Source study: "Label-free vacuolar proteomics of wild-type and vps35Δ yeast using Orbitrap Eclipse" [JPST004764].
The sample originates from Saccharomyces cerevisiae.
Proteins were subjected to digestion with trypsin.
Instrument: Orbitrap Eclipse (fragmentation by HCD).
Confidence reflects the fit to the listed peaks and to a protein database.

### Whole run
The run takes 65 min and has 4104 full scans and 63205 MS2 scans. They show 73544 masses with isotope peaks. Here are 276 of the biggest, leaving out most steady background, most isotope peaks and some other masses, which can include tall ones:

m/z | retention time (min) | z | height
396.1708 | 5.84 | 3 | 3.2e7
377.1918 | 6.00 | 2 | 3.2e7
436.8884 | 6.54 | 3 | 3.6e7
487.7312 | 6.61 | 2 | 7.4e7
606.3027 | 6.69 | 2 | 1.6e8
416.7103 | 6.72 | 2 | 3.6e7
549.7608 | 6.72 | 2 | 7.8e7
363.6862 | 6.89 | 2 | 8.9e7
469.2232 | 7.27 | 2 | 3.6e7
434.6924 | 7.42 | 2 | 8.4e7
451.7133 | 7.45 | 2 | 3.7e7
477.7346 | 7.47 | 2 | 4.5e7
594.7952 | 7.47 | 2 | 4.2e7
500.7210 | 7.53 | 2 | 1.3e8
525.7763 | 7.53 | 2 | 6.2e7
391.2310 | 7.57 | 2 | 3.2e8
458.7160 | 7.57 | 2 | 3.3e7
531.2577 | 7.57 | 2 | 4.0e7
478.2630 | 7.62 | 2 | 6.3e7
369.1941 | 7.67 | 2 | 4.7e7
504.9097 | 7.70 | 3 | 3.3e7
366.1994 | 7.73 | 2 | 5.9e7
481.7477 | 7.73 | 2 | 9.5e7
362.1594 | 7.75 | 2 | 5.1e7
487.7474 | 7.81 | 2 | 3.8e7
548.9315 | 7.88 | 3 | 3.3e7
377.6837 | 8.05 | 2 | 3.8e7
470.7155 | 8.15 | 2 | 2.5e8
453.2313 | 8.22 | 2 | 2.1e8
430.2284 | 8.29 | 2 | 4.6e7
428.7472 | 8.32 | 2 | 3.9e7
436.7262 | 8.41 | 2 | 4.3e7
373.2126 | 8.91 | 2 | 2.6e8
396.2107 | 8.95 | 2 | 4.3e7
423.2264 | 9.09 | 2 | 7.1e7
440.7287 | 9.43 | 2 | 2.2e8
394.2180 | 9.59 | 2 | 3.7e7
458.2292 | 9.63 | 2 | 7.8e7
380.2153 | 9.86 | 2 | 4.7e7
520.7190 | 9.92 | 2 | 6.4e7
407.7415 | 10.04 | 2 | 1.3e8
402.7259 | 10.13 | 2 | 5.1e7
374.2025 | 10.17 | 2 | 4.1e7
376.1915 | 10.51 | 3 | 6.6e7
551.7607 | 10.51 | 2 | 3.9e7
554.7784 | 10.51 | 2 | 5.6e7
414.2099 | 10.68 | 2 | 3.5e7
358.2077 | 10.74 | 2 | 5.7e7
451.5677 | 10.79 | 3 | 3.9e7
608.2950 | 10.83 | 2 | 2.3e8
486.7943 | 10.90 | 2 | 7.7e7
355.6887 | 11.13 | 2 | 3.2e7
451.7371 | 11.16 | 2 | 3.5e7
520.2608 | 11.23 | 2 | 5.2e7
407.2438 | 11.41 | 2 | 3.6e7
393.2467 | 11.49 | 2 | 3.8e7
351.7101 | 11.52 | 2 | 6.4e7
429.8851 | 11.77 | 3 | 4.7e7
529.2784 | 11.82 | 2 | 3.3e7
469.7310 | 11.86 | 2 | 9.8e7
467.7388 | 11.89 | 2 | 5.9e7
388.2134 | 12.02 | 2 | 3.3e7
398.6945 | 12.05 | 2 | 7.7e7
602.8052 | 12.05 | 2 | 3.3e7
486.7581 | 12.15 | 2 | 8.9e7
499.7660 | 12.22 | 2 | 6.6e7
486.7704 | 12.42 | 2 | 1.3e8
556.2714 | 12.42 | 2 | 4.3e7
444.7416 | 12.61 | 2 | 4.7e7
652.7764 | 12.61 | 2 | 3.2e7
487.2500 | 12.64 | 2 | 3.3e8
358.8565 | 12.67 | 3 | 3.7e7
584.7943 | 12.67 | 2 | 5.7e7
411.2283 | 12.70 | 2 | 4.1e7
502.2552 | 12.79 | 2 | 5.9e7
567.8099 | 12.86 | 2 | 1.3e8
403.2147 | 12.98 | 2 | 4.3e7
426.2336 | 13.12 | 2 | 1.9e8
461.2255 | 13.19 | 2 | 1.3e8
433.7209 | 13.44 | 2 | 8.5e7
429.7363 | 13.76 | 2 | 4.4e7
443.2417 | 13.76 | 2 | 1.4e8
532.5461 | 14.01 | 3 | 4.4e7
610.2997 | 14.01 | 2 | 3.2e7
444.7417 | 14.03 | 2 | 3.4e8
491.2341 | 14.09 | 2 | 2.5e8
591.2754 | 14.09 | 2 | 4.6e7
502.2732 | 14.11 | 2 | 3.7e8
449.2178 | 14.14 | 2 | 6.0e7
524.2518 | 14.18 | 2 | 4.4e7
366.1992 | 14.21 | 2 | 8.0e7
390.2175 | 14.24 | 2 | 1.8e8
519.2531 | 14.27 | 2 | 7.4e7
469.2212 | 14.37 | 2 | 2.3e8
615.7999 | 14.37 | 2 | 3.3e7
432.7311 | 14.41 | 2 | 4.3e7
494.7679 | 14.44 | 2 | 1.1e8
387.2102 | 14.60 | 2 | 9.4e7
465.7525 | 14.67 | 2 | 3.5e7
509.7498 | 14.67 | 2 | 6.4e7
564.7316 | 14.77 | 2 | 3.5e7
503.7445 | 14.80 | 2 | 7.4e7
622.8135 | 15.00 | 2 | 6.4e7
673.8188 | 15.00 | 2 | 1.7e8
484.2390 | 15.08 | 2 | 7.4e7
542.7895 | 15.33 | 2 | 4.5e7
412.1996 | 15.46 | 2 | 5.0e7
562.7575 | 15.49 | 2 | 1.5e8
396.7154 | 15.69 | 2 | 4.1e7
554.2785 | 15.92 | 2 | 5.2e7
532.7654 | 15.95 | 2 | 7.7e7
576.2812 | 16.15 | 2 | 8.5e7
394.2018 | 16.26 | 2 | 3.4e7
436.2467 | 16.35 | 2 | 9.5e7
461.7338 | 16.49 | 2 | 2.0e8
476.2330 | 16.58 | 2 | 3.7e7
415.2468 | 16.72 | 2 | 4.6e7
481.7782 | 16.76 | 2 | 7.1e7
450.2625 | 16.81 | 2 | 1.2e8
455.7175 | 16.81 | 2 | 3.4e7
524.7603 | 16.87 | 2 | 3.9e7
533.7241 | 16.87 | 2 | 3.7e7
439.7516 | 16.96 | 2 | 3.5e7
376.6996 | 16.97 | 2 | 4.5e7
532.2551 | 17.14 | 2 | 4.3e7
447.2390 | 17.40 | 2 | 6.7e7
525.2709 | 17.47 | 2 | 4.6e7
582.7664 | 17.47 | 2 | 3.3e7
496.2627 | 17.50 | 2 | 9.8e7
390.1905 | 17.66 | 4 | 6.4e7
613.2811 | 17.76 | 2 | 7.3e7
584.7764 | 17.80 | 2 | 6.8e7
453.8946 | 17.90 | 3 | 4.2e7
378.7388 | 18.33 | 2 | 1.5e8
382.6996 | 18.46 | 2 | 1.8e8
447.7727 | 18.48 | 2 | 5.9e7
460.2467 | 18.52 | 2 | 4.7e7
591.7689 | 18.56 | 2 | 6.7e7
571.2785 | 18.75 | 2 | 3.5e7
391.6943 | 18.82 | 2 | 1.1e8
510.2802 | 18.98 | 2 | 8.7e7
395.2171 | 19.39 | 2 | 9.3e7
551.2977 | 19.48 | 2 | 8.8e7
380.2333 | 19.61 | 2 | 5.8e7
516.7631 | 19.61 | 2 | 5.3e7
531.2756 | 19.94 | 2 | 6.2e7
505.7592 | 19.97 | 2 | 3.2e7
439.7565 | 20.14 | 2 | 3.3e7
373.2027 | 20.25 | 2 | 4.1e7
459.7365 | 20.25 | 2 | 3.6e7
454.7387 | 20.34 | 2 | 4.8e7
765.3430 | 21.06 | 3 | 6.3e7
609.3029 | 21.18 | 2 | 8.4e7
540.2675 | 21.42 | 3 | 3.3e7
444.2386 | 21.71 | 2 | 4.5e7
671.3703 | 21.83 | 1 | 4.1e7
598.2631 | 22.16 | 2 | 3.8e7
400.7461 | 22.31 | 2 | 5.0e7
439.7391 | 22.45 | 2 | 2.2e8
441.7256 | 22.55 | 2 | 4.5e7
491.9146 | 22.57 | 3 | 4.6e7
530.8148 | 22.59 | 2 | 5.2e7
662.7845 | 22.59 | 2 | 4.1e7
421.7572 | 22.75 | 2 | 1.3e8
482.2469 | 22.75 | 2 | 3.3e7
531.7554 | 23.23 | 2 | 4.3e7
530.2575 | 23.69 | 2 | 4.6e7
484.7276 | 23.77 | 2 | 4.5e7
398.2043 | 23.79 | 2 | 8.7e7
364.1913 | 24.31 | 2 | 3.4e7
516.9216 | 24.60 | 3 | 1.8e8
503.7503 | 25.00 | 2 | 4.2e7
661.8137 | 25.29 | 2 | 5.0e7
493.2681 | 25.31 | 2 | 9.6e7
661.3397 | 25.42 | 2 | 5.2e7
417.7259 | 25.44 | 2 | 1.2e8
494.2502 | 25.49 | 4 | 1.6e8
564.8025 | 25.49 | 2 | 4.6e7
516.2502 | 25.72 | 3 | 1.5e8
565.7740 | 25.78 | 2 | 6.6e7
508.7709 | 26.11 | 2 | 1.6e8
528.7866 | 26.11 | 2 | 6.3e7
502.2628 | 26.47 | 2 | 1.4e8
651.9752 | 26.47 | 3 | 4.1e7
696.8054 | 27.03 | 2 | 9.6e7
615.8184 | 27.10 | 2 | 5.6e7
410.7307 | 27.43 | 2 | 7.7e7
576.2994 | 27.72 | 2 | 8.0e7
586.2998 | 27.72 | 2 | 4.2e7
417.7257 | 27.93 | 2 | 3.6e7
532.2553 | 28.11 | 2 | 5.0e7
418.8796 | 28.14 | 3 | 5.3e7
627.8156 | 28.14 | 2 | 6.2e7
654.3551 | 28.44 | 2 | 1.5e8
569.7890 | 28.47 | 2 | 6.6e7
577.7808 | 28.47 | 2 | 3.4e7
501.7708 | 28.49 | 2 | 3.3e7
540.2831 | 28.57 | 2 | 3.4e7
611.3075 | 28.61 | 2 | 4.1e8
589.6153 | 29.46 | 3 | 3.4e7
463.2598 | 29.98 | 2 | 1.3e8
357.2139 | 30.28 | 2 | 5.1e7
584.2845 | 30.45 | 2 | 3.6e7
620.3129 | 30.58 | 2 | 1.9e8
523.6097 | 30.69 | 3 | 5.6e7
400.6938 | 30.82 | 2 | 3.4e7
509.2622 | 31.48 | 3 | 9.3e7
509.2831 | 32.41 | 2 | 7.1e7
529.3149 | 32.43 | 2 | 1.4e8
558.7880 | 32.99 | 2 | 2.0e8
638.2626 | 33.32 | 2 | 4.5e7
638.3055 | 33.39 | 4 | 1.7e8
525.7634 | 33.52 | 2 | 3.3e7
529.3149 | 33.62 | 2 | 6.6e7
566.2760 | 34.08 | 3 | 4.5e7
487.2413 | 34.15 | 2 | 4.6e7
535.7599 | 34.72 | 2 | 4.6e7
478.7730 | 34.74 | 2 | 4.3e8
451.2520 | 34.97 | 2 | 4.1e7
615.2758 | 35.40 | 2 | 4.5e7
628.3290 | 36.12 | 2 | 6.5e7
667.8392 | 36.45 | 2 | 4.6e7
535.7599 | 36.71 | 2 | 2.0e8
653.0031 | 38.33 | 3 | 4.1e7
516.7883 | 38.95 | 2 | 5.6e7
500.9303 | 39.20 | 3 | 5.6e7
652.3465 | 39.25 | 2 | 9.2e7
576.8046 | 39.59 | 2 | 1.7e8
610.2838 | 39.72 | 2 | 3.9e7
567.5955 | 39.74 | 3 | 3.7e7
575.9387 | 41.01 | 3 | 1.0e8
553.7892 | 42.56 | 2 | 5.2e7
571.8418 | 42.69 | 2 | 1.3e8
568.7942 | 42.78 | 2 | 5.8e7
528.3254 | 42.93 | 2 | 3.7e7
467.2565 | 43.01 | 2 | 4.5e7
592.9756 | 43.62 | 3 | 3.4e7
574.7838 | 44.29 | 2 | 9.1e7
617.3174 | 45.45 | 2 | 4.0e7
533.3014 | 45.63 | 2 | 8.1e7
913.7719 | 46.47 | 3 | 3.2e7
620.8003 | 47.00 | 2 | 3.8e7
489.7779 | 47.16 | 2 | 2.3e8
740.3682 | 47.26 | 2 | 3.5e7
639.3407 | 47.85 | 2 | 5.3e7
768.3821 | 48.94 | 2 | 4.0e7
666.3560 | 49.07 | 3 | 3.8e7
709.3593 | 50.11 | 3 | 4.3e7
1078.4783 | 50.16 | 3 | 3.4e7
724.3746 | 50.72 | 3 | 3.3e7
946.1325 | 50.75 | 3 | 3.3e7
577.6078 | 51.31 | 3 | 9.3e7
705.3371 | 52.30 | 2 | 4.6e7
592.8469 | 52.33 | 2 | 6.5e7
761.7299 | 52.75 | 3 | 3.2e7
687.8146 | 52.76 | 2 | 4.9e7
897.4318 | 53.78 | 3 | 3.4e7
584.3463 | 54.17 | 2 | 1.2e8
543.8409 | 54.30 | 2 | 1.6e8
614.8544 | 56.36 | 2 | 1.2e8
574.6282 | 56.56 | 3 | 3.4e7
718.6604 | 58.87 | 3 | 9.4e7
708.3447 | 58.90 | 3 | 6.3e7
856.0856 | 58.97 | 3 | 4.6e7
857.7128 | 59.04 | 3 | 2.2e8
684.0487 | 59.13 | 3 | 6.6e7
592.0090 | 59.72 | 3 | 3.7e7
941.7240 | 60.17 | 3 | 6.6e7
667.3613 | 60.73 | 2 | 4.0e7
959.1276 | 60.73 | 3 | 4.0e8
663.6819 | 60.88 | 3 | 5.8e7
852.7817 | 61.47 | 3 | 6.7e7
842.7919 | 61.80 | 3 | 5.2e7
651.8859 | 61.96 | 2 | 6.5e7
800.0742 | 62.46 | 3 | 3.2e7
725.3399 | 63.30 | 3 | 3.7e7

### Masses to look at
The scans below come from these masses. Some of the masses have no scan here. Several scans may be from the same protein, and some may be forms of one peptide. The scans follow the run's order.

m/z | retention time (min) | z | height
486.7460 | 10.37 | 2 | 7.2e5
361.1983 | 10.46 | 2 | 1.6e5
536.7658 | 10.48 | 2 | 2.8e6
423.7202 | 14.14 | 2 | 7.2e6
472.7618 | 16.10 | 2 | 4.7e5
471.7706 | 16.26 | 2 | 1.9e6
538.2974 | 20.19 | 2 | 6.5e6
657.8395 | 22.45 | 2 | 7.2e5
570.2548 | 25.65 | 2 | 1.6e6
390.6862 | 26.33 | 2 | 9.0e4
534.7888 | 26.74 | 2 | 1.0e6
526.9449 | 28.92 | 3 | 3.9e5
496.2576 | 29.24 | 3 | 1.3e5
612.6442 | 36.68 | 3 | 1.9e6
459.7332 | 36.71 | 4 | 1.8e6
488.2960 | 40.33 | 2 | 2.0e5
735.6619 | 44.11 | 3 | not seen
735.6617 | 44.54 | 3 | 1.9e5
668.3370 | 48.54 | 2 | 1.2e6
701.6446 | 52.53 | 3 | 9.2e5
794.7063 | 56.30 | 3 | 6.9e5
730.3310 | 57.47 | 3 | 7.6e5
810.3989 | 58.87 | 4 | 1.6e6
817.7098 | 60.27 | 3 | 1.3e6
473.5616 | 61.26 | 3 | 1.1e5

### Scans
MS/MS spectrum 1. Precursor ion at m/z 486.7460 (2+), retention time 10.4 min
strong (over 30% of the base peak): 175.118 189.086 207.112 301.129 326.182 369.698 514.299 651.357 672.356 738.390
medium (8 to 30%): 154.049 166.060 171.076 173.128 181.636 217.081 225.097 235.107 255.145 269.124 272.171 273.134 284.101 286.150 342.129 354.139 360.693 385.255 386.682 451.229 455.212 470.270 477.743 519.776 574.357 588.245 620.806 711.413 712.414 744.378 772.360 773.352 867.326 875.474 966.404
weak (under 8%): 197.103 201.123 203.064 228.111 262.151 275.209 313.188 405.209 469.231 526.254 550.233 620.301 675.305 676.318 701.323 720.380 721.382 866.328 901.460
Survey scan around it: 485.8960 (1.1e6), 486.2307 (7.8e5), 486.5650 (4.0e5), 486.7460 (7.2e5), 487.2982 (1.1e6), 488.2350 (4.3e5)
Peptide call: AYSHELPR (99%)
Assignments: 175.118 is y1; 272.171 is y2; 385.255 is y3; 514.299 is y4; 651.357 is y5; 326.182 is y5²⁺; 738.390 is y6; 369.698 is y6²⁺; 901.460 is y7; 451.229 is y7²⁺; 235.107 is b2; 588.245 is b5; 701.323 is b6; 255.145 is y2-NH3; 720.380 is y6-H2O; 360.693 is y6-H2O²⁺; 207.112 is a2; 477.743 is prec-H2O²⁺; 197.103 is internal-SH-CO; 225.097 is internal-SH; 354.139 is internal-SHE

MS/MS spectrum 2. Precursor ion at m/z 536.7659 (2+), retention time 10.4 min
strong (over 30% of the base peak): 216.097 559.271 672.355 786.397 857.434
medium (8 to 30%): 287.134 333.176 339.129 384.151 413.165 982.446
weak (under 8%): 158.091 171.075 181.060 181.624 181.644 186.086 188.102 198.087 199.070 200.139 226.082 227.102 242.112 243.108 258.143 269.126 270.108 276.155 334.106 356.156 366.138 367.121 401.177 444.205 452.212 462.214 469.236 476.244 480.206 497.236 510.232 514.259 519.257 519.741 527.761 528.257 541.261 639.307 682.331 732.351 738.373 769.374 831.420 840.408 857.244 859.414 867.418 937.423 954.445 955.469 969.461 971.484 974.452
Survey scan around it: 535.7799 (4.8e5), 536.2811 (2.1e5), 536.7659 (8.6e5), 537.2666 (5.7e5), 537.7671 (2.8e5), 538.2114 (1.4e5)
Peptide call: TNANLPEGEK (99%)
Assignments: 276.155 is y2; 333.176 is y3; 462.214 is y4; 559.271 is y5; 672.355 is y6; 786.397 is y7; 857.434 is y8; 971.484 is y9; 216.097 is b2; 287.134 is b3; 401.177 is b4; 514.259 is b5; 258.143 is y2-H2O; 444.205 is y4-H2O; 541.261 is y5-H2O; 769.374 is y7-NH3; 840.408 is y8-NH3; 954.445 is y9-NH3; 198.087 is b2-H2O; 199.070 is b2-NH3; 269.126 is b3-H2O; 270.108 is b3-NH3; 384.151 is b4-NH3; 497.236 is b5-NH3; 188.102 is a2; 527.761 is prec-H2O²⁺; 528.257 is prec-NH3²⁺; 158.091 is internal-NA-CO; 186.086 is internal-NA; 227.102 is internal-PE; 413.165 is internal-PEGE

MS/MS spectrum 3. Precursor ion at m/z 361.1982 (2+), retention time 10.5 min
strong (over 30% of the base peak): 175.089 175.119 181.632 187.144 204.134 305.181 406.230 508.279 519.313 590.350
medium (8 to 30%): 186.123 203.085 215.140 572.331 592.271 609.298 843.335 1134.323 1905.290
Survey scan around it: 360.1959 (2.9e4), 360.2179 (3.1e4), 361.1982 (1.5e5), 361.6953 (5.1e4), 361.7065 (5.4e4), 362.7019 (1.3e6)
Peptide call: MALTTGK (99%)
Assignments: 204.134 is y2; 305.181 is y3; 406.230 is y4; 519.313 is y5; 590.350 is y6; 203.085 is b2; 186.123 is y2-H2O; 175.089 is a2; 187.144 is internal-LT-CO; 215.140 is internal-LT

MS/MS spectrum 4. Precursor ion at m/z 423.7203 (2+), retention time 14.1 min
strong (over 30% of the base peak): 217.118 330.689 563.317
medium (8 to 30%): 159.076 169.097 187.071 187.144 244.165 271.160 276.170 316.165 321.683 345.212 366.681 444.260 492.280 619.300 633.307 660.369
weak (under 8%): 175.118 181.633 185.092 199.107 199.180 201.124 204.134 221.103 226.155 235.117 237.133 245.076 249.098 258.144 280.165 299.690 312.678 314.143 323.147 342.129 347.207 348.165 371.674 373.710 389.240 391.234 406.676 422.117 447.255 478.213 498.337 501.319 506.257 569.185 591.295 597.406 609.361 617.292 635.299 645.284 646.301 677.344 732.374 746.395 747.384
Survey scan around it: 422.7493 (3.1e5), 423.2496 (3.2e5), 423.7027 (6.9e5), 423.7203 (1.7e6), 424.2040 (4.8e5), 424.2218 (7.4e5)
Peptide call: ADPAFKPT (99%)
Assignments: 217.118 is y2; 345.212 is y3; 492.280 is y4; 563.317 is y5; 660.369 is y6; 330.689 is y6²⁺; 187.071 is b2; 199.107 is y2-H2O; 321.683 is y6-H2O²⁺; 159.076 is a2; 169.097 is internal-PA; 226.155 is internal-KP; 276.170 is internal-FK; 316.165 is internal-PAF; 347.207 is internal-AFK; 444.260 is internal-PAFK

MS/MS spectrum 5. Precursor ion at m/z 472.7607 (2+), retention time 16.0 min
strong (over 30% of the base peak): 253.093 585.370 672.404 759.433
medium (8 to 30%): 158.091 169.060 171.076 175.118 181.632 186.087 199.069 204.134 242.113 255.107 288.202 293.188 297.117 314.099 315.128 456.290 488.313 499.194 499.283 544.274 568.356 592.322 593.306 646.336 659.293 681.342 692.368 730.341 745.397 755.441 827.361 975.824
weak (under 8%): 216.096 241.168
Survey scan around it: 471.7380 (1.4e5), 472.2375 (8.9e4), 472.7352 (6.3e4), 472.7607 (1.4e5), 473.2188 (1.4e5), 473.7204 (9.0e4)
Peptide call: ANSSPSILR (99%)
Assignments: 175.118 is y1; 288.202 is y2; 488.313 is y4; 585.370 is y5; 293.188 is y5²⁺; 672.404 is y6; 759.433 is y7; 186.087 is b2; 169.060 is b2-NH3; 255.107 is b3-H2O; 158.091 is a2

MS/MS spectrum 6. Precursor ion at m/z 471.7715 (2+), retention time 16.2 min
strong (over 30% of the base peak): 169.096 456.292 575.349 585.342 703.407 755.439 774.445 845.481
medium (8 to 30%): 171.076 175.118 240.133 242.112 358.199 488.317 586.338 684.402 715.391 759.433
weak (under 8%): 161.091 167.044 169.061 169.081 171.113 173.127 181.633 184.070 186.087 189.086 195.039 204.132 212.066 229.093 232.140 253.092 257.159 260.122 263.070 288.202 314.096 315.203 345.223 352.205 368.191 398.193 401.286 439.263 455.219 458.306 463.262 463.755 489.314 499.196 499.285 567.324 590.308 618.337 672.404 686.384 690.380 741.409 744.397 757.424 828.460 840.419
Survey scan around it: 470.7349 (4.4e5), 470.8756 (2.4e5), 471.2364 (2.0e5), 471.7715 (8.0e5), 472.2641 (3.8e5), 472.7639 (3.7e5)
Peptide call: PAAQSSLLR (99%)
Assignments: 175.118 is y1; 288.202 is y2; 401.286 is y3; 488.317 is y4; 575.349 is y5; 703.407 is y6; 352.205 is y6²⁺; 774.445 is y7; 845.481 is y8; 169.096 is b2; 240.133 is b3; 368.191 is b4; 455.219 is b5; 686.384 is y6-NH3; 757.424 is y7-NH3; 828.460 is y8-NH3; 463.262 is prec-NH3²⁺

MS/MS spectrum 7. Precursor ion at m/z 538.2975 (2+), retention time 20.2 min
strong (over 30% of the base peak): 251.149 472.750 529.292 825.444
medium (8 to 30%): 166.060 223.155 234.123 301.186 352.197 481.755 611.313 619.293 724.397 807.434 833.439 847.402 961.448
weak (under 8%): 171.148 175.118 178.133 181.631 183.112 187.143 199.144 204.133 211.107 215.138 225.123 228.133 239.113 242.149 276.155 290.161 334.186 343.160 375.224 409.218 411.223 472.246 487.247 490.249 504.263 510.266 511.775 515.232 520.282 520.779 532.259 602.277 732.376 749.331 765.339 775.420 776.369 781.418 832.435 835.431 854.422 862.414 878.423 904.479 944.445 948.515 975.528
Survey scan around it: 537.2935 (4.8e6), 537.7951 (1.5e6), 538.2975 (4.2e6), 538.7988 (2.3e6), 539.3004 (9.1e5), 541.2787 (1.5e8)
Peptide call: LHTLTTSFR (99%)
Assignments: 175.118 is y1; 409.218 is y3; 510.266 is y4; 611.313 is y5; 724.397 is y6; 825.444 is y7; 481.755 is y8²⁺; 251.149 is b2; 352.197 is b3; 807.434 is y7-H2O; 472.750 is y8-H2O²⁺; 223.155 is a2; 529.292 is prec-H2O²⁺; 187.143 is internal-TL-CO; 215.138 is internal-TL; 239.113 is internal-HT

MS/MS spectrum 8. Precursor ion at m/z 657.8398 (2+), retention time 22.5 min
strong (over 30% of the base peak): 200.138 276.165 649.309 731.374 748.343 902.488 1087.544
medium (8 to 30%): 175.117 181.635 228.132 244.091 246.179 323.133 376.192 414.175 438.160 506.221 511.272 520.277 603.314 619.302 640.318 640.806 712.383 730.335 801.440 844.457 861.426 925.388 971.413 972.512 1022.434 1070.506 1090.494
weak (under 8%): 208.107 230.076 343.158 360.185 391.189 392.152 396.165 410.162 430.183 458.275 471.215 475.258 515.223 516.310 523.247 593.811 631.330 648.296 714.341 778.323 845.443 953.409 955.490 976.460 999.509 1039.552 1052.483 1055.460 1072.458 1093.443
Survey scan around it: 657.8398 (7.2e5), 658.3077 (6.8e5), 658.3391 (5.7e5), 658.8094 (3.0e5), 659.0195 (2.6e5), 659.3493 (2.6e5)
Peptide call: NLDQIQQVSNR (99%)
Assignments: 175.117 is y1; 376.192 is y3; 475.258 is y4; 603.314 is y5; 731.374 is y6; 844.457 is y7; 972.512 is y8; 1087.544 is y9; 228.132 is b2; 343.158 is b3; 471.215 is b4; 714.341 is y6-NH3; 955.490 is y8-NH3; 1070.506 is y9-NH3; 200.138 is a2
Probable co-eluting peptide: QPNDIELDDTR (2+, m/z 658.31): 276.165 is y2; 391.189 is y3; 619.302 is y5; 748.343 is y6; 861.426 is y7; 1090.494 is y9

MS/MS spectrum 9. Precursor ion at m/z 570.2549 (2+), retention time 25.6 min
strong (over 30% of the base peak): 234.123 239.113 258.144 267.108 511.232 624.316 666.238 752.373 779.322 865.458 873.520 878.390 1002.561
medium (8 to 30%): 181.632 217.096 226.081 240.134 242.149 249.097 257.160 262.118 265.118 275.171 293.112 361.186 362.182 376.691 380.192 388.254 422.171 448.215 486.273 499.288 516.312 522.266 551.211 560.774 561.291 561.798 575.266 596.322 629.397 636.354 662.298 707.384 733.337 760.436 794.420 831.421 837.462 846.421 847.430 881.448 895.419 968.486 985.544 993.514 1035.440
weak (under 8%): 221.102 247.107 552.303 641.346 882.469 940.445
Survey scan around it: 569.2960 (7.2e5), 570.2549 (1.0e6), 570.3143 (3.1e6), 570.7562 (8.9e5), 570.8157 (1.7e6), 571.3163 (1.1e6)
Peptide call: NFVIDEC(+57.02)DK (99%)
Assignments: 422.171 is y3; 551.211 is y4; 666.238 is y5; 779.322 is y6; 878.390 is y7; 262.118 is b2; 361.186 is b3; 234.123 is a2
Probable co-eluting peptide: HELMIQLQK (2+, m/z 570.31): 267.108 is b2; 275.171 is y2; 380.192 is b3; 388.254 is y3; 511.232 is b4; 516.312 is y4; 624.316 is b5; 629.397 is y5; 752.373 is b6; 760.436 is y6; 865.458 is b7; 873.520 is y7; 993.514 is b8; 1002.561 is y8

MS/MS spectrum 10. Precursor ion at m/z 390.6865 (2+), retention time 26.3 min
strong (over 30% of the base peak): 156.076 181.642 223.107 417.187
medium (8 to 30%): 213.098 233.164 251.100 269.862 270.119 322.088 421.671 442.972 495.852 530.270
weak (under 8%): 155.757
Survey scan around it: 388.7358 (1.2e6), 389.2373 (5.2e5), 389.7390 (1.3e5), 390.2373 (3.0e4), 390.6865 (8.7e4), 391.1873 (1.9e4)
Peptide call: SYIFGGH (99%)
Assignments: 156.076 is y1; 213.098 is y2; 270.119 is y3; 417.187 is y4; 530.270 is y5; 251.100 is b2; 223.107 is a2

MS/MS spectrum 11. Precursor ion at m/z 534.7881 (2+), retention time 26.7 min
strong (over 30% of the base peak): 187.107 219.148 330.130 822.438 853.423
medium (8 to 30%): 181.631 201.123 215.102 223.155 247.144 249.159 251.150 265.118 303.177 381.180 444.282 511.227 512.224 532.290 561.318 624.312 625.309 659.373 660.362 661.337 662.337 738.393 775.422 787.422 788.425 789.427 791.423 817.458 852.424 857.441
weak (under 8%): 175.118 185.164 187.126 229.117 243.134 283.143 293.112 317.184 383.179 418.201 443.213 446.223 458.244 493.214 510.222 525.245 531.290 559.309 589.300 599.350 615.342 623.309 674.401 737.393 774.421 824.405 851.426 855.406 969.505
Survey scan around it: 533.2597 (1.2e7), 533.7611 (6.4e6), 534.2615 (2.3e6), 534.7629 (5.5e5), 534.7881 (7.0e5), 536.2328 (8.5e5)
Peptide call: VFYGGTPISK (80%)
Assignments: 444.282 is y4; 659.373 is y7; 822.438 is y8; 969.505 is y9; 247.144 is b2; 219.148 is a2

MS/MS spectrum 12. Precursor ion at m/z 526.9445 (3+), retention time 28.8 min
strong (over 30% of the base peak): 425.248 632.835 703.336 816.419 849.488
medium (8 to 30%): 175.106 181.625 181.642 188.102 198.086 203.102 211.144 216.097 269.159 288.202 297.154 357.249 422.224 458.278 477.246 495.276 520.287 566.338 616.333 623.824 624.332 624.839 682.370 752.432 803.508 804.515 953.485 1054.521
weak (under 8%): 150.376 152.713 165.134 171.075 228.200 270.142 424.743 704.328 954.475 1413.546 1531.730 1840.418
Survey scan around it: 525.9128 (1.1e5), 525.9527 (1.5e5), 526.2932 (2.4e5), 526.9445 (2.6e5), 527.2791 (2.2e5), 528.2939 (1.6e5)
Peptide call: NTVPLTHLGNDEIR (99%)
Assignments: 288.202 is y2; 703.336 is y6; 816.419 is y7; 953.485 is y8; 477.246 is y8²⁺; 1054.521 is y9; 632.835 is y11²⁺; 422.224 is y11³⁺; 682.370 is y12²⁺; 216.097 is b2; 623.824 is y11-H2O²⁺; 624.332 is y11-NH3²⁺; 198.086 is b2-H2O; 297.154 is b3-H2O; 188.102 is a2; 211.144 is internal-PL

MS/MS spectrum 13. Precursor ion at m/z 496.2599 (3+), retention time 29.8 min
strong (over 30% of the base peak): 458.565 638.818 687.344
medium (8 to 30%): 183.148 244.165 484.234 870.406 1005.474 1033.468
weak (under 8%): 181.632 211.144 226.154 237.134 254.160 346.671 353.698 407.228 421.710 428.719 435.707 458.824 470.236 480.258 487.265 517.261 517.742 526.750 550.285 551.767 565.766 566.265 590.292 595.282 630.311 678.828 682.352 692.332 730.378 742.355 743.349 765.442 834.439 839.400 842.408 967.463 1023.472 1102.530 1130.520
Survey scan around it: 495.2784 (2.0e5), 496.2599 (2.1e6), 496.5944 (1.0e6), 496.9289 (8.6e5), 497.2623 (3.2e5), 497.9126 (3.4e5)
Peptide call: LPPRPEDFQYPK (99%)
Assignments: 244.165 is y2; 407.228 is y3; 682.352 is y5; 1023.472 is y8; 590.292 is y9²⁺; 638.818 is y10²⁺; 687.344 is y11²⁺; 458.565 is y11³⁺; 211.144 is b2; 226.154 is y2-H2O; 1005.474 is y8-H2O; 630.311 is y10-NH3²⁺; 678.828 is y11-NH3²⁺; 183.148 is a2; 254.160 is internal-PR; 480.258 is internal-PRPE; 595.282 is internal-PRPED; 692.332 is internal-PPRPED

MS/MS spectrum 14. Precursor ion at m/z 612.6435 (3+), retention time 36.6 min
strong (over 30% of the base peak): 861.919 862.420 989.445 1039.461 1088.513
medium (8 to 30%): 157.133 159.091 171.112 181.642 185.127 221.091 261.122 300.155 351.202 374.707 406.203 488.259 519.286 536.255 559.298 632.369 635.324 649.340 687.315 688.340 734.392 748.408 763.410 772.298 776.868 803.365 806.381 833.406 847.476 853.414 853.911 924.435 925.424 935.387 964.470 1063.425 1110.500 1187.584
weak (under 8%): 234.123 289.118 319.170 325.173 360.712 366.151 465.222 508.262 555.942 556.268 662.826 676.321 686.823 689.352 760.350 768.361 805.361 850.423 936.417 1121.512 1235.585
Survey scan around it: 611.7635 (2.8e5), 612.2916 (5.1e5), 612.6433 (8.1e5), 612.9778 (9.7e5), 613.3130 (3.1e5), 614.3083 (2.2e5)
Peptide call: IGINNHVVWDEAHFGK (99%)
Assignments: 351.202 is y3; 488.259 is y4; 559.298 is y5; 688.340 is y6; 803.365 is y7; 989.445 is y8; 1088.513 is y9; 1187.584 is y10; 662.826 is y11²⁺; 776.868 is y13²⁺; 833.406 is y14²⁺; 555.942 is y14³⁺; 861.919 is y15²⁺; 171.112 is b2; 649.340 is b6; 325.173 is b6²⁺; 748.408 is b7; 374.707 is b7²⁺; 847.476 is b8; 366.151 is internal-NNH; 465.222 is internal-NNHV; 159.091 is W immonium; 862.420 is y15²⁺ 13C

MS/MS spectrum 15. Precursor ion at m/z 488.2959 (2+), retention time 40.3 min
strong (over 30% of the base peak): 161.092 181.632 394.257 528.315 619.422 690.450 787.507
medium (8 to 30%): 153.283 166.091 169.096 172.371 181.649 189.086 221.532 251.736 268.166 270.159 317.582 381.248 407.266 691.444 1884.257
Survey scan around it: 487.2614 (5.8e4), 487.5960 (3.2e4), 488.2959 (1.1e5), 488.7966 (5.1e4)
Peptide call: TSPAVLFIK (99%)
Assignments: 407.266 is y3; 619.422 is y5; 690.450 is y6; 787.507 is y7; 394.257 is y7²⁺; 189.086 is b2; 161.092 is a2; 169.096 is internal-PA; 268.166 is internal-PAV; 381.248 is internal-PAVL; 528.315 is internal-PAVLF

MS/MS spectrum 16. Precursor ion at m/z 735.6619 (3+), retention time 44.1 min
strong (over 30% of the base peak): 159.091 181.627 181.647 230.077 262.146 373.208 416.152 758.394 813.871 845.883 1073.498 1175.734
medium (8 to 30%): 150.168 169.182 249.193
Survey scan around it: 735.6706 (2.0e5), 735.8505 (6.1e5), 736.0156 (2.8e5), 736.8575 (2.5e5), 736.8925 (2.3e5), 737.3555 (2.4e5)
Peptide call: DNWVIEIM(+15.99)DQRGDEDPEK (90%)
Assignments: 373.208 is y3; 1073.498 is y9; 845.883 is y14²⁺; 230.077 is b2; 416.152 is b3; 159.091 is W immonium

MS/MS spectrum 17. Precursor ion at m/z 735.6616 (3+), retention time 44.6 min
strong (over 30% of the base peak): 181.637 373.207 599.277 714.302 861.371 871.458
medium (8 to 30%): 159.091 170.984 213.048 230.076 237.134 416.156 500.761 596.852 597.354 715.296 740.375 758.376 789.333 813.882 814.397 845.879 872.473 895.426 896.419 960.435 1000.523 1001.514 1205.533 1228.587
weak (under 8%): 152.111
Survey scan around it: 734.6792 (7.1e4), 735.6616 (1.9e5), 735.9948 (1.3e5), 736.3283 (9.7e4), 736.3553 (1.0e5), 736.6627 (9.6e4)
Same precursor as scan 16 and at about the same time. The peaks in common include scan 16's b2, b3, y3 and y14²⁺.
Peptide call: DNWVIEIM(+15.99)DQRGDEDPEK (90%)
Assignments: 373.207 is y3; 789.333 is y7; 845.879 is y14²⁺; 895.426 is y15²⁺; 230.076 is b2; 416.156 is b3; 714.302 is y6-H2O; 813.882 is y14-CH4SO²⁺; 213.048 is b2-NH3; 159.091 is W immonium

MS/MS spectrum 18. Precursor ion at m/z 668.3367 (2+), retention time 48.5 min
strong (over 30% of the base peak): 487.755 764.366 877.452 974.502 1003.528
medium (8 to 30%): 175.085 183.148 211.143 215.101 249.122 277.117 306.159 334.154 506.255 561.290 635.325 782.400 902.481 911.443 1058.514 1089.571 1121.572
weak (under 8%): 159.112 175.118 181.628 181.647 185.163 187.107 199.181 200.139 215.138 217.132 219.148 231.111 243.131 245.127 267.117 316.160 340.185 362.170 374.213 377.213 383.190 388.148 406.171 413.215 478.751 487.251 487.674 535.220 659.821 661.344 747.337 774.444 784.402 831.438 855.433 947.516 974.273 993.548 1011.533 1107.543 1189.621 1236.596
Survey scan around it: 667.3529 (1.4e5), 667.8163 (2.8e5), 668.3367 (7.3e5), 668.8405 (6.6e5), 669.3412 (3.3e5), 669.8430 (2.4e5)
Peptide call: VDFPIEFNQAR (99%)
Assignments: 175.118 is y1; 374.213 is y3; 635.325 is y5; 764.366 is y6; 877.452 is y7; 974.502 is y8; 487.755 is y8²⁺; 1121.572 is y9; 561.290 is y9²⁺; 1236.596 is y10; 215.101 is b2; 362.170 is b3; 747.337 is y6-NH3; 478.751 is y8-H2O²⁺; 187.107 is a2; 659.821 is prec-NH3²⁺; 183.148 is internal-PI-CO; 211.143 is internal-PI; 215.138 is internal-IE-CO; 217.132 is internal-FP-CO; 243.131 is internal-IE; 245.127 is internal-FP; 340.185 is internal-PIE; 487.251 is internal-FPIE
Probable co-eluting peptide: EFFELYETTR (2+, m/z 667.82): 277.117 is b2; 377.213 is y3; 506.255 is y4; 782.400 is y6; 911.443 is y7; 1058.514 is y8

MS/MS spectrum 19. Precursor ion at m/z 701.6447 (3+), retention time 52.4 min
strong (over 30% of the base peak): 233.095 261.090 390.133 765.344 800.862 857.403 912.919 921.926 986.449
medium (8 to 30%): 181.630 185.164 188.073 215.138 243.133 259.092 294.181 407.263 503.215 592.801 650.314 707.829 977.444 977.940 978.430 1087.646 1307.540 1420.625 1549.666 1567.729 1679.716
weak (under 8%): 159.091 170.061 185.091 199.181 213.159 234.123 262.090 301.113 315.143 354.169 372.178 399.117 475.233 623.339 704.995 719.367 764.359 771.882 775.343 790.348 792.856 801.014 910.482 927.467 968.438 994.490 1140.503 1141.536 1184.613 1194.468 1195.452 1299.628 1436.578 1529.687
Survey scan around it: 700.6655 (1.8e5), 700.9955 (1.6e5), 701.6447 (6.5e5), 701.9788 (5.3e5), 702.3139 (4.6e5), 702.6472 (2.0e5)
Peptide call: MEELADDDEERFSELFK (99%)
Assignments: 294.181 is y2; 407.263 is y3; 623.339 is y5; 1184.613 is y9; 592.801 is y9²⁺; 1299.628 is y10; 650.314 is y10²⁺; 707.829 is y11²⁺; 1529.687 is y12; 765.344 is y12²⁺; 800.862 is y13²⁺; 857.403 is y14²⁺; 921.926 is y15²⁺; 986.449 is y16²⁺; 261.090 is b2; 390.133 is b3; 503.215 is b4; 912.919 is y15-H2O²⁺; 977.444 is y16-H2O²⁺; 977.940 is y16-NH3²⁺; 233.095 is a2; 215.138 is internal-EL-CO; 243.133 is internal-EL; 259.092 is internal-EE; 354.169 is internal-EEL-H2O; 372.178 is internal-EEL

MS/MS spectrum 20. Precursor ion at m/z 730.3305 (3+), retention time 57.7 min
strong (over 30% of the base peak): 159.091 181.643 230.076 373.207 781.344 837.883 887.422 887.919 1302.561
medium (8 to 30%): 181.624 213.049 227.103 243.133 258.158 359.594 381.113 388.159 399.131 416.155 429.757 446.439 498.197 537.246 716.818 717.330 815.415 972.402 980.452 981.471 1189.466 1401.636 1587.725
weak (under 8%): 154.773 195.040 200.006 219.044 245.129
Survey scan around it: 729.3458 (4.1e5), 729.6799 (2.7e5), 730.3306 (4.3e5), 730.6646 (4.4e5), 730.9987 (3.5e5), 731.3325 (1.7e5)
Relative to scan 17, the neutral mass is about 15.99 Da lighter. The peaks in common include that scan's b2, b3 and y3. Moved by the same mass, divided by the ion's charge: scan 17's y14²⁺ to 837.883, y15²⁺ to 887.422.
Peptide call: DNWVIEIMDQRGDEDPEK (90%)
Assignments: 373.207 is y3; 537.246 is y9²⁺; 716.818 is y12²⁺; 781.344 is y13²⁺; 837.883 is y14²⁺; 887.422 is y15²⁺; 980.452 is y16²⁺; 230.076 is b2; 416.155 is b3; 213.049 is b2-NH3; 399.131 is b3-NH3; 498.197 is b4-NH3; 388.159 is a3; 227.103 is internal-PE; 243.133 is internal-IE; 245.129 is internal-IM; 159.091 is W immonium; 887.919 is y15²⁺ 13C

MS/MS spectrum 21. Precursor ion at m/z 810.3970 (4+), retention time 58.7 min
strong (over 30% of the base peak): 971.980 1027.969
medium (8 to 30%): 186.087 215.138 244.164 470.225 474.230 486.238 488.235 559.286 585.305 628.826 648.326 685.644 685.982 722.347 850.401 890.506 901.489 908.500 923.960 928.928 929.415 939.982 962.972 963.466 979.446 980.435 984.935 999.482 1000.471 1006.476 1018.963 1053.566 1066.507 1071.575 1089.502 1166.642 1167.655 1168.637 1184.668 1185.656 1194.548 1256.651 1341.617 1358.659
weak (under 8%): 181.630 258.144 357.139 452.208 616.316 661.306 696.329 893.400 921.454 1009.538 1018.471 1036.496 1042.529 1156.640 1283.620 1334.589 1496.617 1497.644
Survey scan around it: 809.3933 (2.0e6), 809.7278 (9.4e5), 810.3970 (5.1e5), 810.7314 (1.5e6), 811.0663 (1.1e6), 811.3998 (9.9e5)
Peptide call: ELDLARPIYLPTASYGHFTNQEYPWEK (90%)
Assignments: 559.286 is y4; 722.347 is y5; 979.446 is y7; 1194.548 is y9; 1341.617 is y10; 893.400 is y14²⁺; 928.928 is y15²⁺; 1027.969 is y17²⁺; 685.644 is y17³⁺; 999.482 is y25³⁺; 1071.575 is b9; 1184.668 is b10; 258.144 is y2-H2O; 1018.963 is y17-H2O²⁺; 890.506 is b8-H2O; 1053.566 is b9-H2O; 1166.642 is b10-H2O; 1167.655 is b10-NH3; 215.138 is a2; 685.982 is y17³⁺ 13C

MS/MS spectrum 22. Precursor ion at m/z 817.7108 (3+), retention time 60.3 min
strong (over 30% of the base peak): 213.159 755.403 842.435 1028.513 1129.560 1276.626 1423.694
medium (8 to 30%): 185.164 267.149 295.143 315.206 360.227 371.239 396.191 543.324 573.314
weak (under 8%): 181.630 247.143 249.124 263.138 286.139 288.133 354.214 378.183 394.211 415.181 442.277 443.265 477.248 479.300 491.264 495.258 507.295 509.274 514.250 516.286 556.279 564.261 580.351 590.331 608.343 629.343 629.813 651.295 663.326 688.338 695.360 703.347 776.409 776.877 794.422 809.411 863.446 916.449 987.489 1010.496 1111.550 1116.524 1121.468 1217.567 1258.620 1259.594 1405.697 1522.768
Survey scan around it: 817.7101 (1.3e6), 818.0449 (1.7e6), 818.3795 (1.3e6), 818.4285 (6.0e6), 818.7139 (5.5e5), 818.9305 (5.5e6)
Peptide call: GVEEVEGEYELTEAVEDGPRPF (90%)
Assignments: 263.138 is y2; 516.286 is y4; 573.314 is y5; 688.338 is y6; 916.449 is y8; 987.489 is y9; 1116.524 is y10; 1217.567 is y11; 286.139 is b3; 415.181 is b4; 514.250 is b5; 1121.468 is b10; 556.279 is y5-NH3

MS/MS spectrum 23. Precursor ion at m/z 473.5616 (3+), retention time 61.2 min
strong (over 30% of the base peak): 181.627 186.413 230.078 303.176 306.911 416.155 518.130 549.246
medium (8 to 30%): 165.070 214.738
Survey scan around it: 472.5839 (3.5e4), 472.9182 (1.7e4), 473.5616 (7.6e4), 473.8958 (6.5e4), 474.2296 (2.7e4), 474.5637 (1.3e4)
Peptide call: DNWVIEIMDQR (90%)
Assignments: 303.176 is y2; 549.246 is y4; 230.078 is b2; 416.155 is b3

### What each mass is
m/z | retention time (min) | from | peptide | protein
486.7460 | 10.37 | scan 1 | AYSHELPR | RPL5
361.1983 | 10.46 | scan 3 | MALTTGK | SEC9
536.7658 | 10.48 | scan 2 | TNANLPEGEK | THR4
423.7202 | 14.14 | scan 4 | ADPAFKPT | RPL5
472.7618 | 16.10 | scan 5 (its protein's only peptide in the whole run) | ANSSPSILR | TPN1 (rests on one peptide)
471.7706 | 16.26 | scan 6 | PAAQSSLLR | PMT2
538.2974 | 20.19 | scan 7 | LHTLTTSFR | PMT2
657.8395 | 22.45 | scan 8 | NLDQIQQVSNR | SEC9
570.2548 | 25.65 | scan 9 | NFVIDEC(+57.02)DK | SUB2
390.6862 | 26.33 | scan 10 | SYIFGGH | RPL5
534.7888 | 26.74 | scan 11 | VFYGGTPISK (uncertain) | SUB2, if the peptide is right
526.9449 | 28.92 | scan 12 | NTVPLTHLGNDEIR | RBG1
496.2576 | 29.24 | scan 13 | LPPRPEDFQYPK | PMT2
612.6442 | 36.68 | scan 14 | IGINNHVVWDEAHFGK | PMT2
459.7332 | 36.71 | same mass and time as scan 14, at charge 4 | IGINNHVVWDEAHFGK | PMT2
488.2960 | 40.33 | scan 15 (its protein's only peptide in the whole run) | TSPAVLFIK | PRM4 (rests on one peptide)
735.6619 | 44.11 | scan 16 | DNWVIEIM(+15.99)DQRGDEDPEK | PMT2
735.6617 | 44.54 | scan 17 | DNWVIEIM(+15.99)DQRGDEDPEK | PMT2
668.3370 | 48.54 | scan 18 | VDFPIEFNQAR | KXD1
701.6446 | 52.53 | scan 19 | MEELADDDEERFSELFK | RPL5
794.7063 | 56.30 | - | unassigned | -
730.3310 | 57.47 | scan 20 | DNWVIEIMDQRGDEDPEK | PMT2
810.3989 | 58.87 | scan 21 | ELDLARPIYLPTASYGHFTNQEYPWEK | SAM1
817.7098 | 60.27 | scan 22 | GVEEVEGEYELTEAVEDGPRPF | RPL5
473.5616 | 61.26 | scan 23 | DNWVIEIMDQR | PMT2

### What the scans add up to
- Scans 1, 4, 10, 19 and 22: 5 peptides of Large ribosomal subunit protein uL18 (RPL5, P26321). These scans cover residues 78-85, 121-142, 197-203, 208-224 and 249-256 of its 297 residues.
- Scans 3 and 8: 2 peptides of Protein transport protein SEC9 (SEC9, P40357). These scans cover residues 597-607 and 611-617 of its 651 residues.
- Scans 6, 7, 13, 14, 16, 17, 20 and 23: 6 peptides of Dolichyl-phosphate-mannose--protein mannosyltransferase 2 (PMT2, P31382). These scans cover residues 53-61, 83-98, 456-482 and 534-545 of its 759 residues.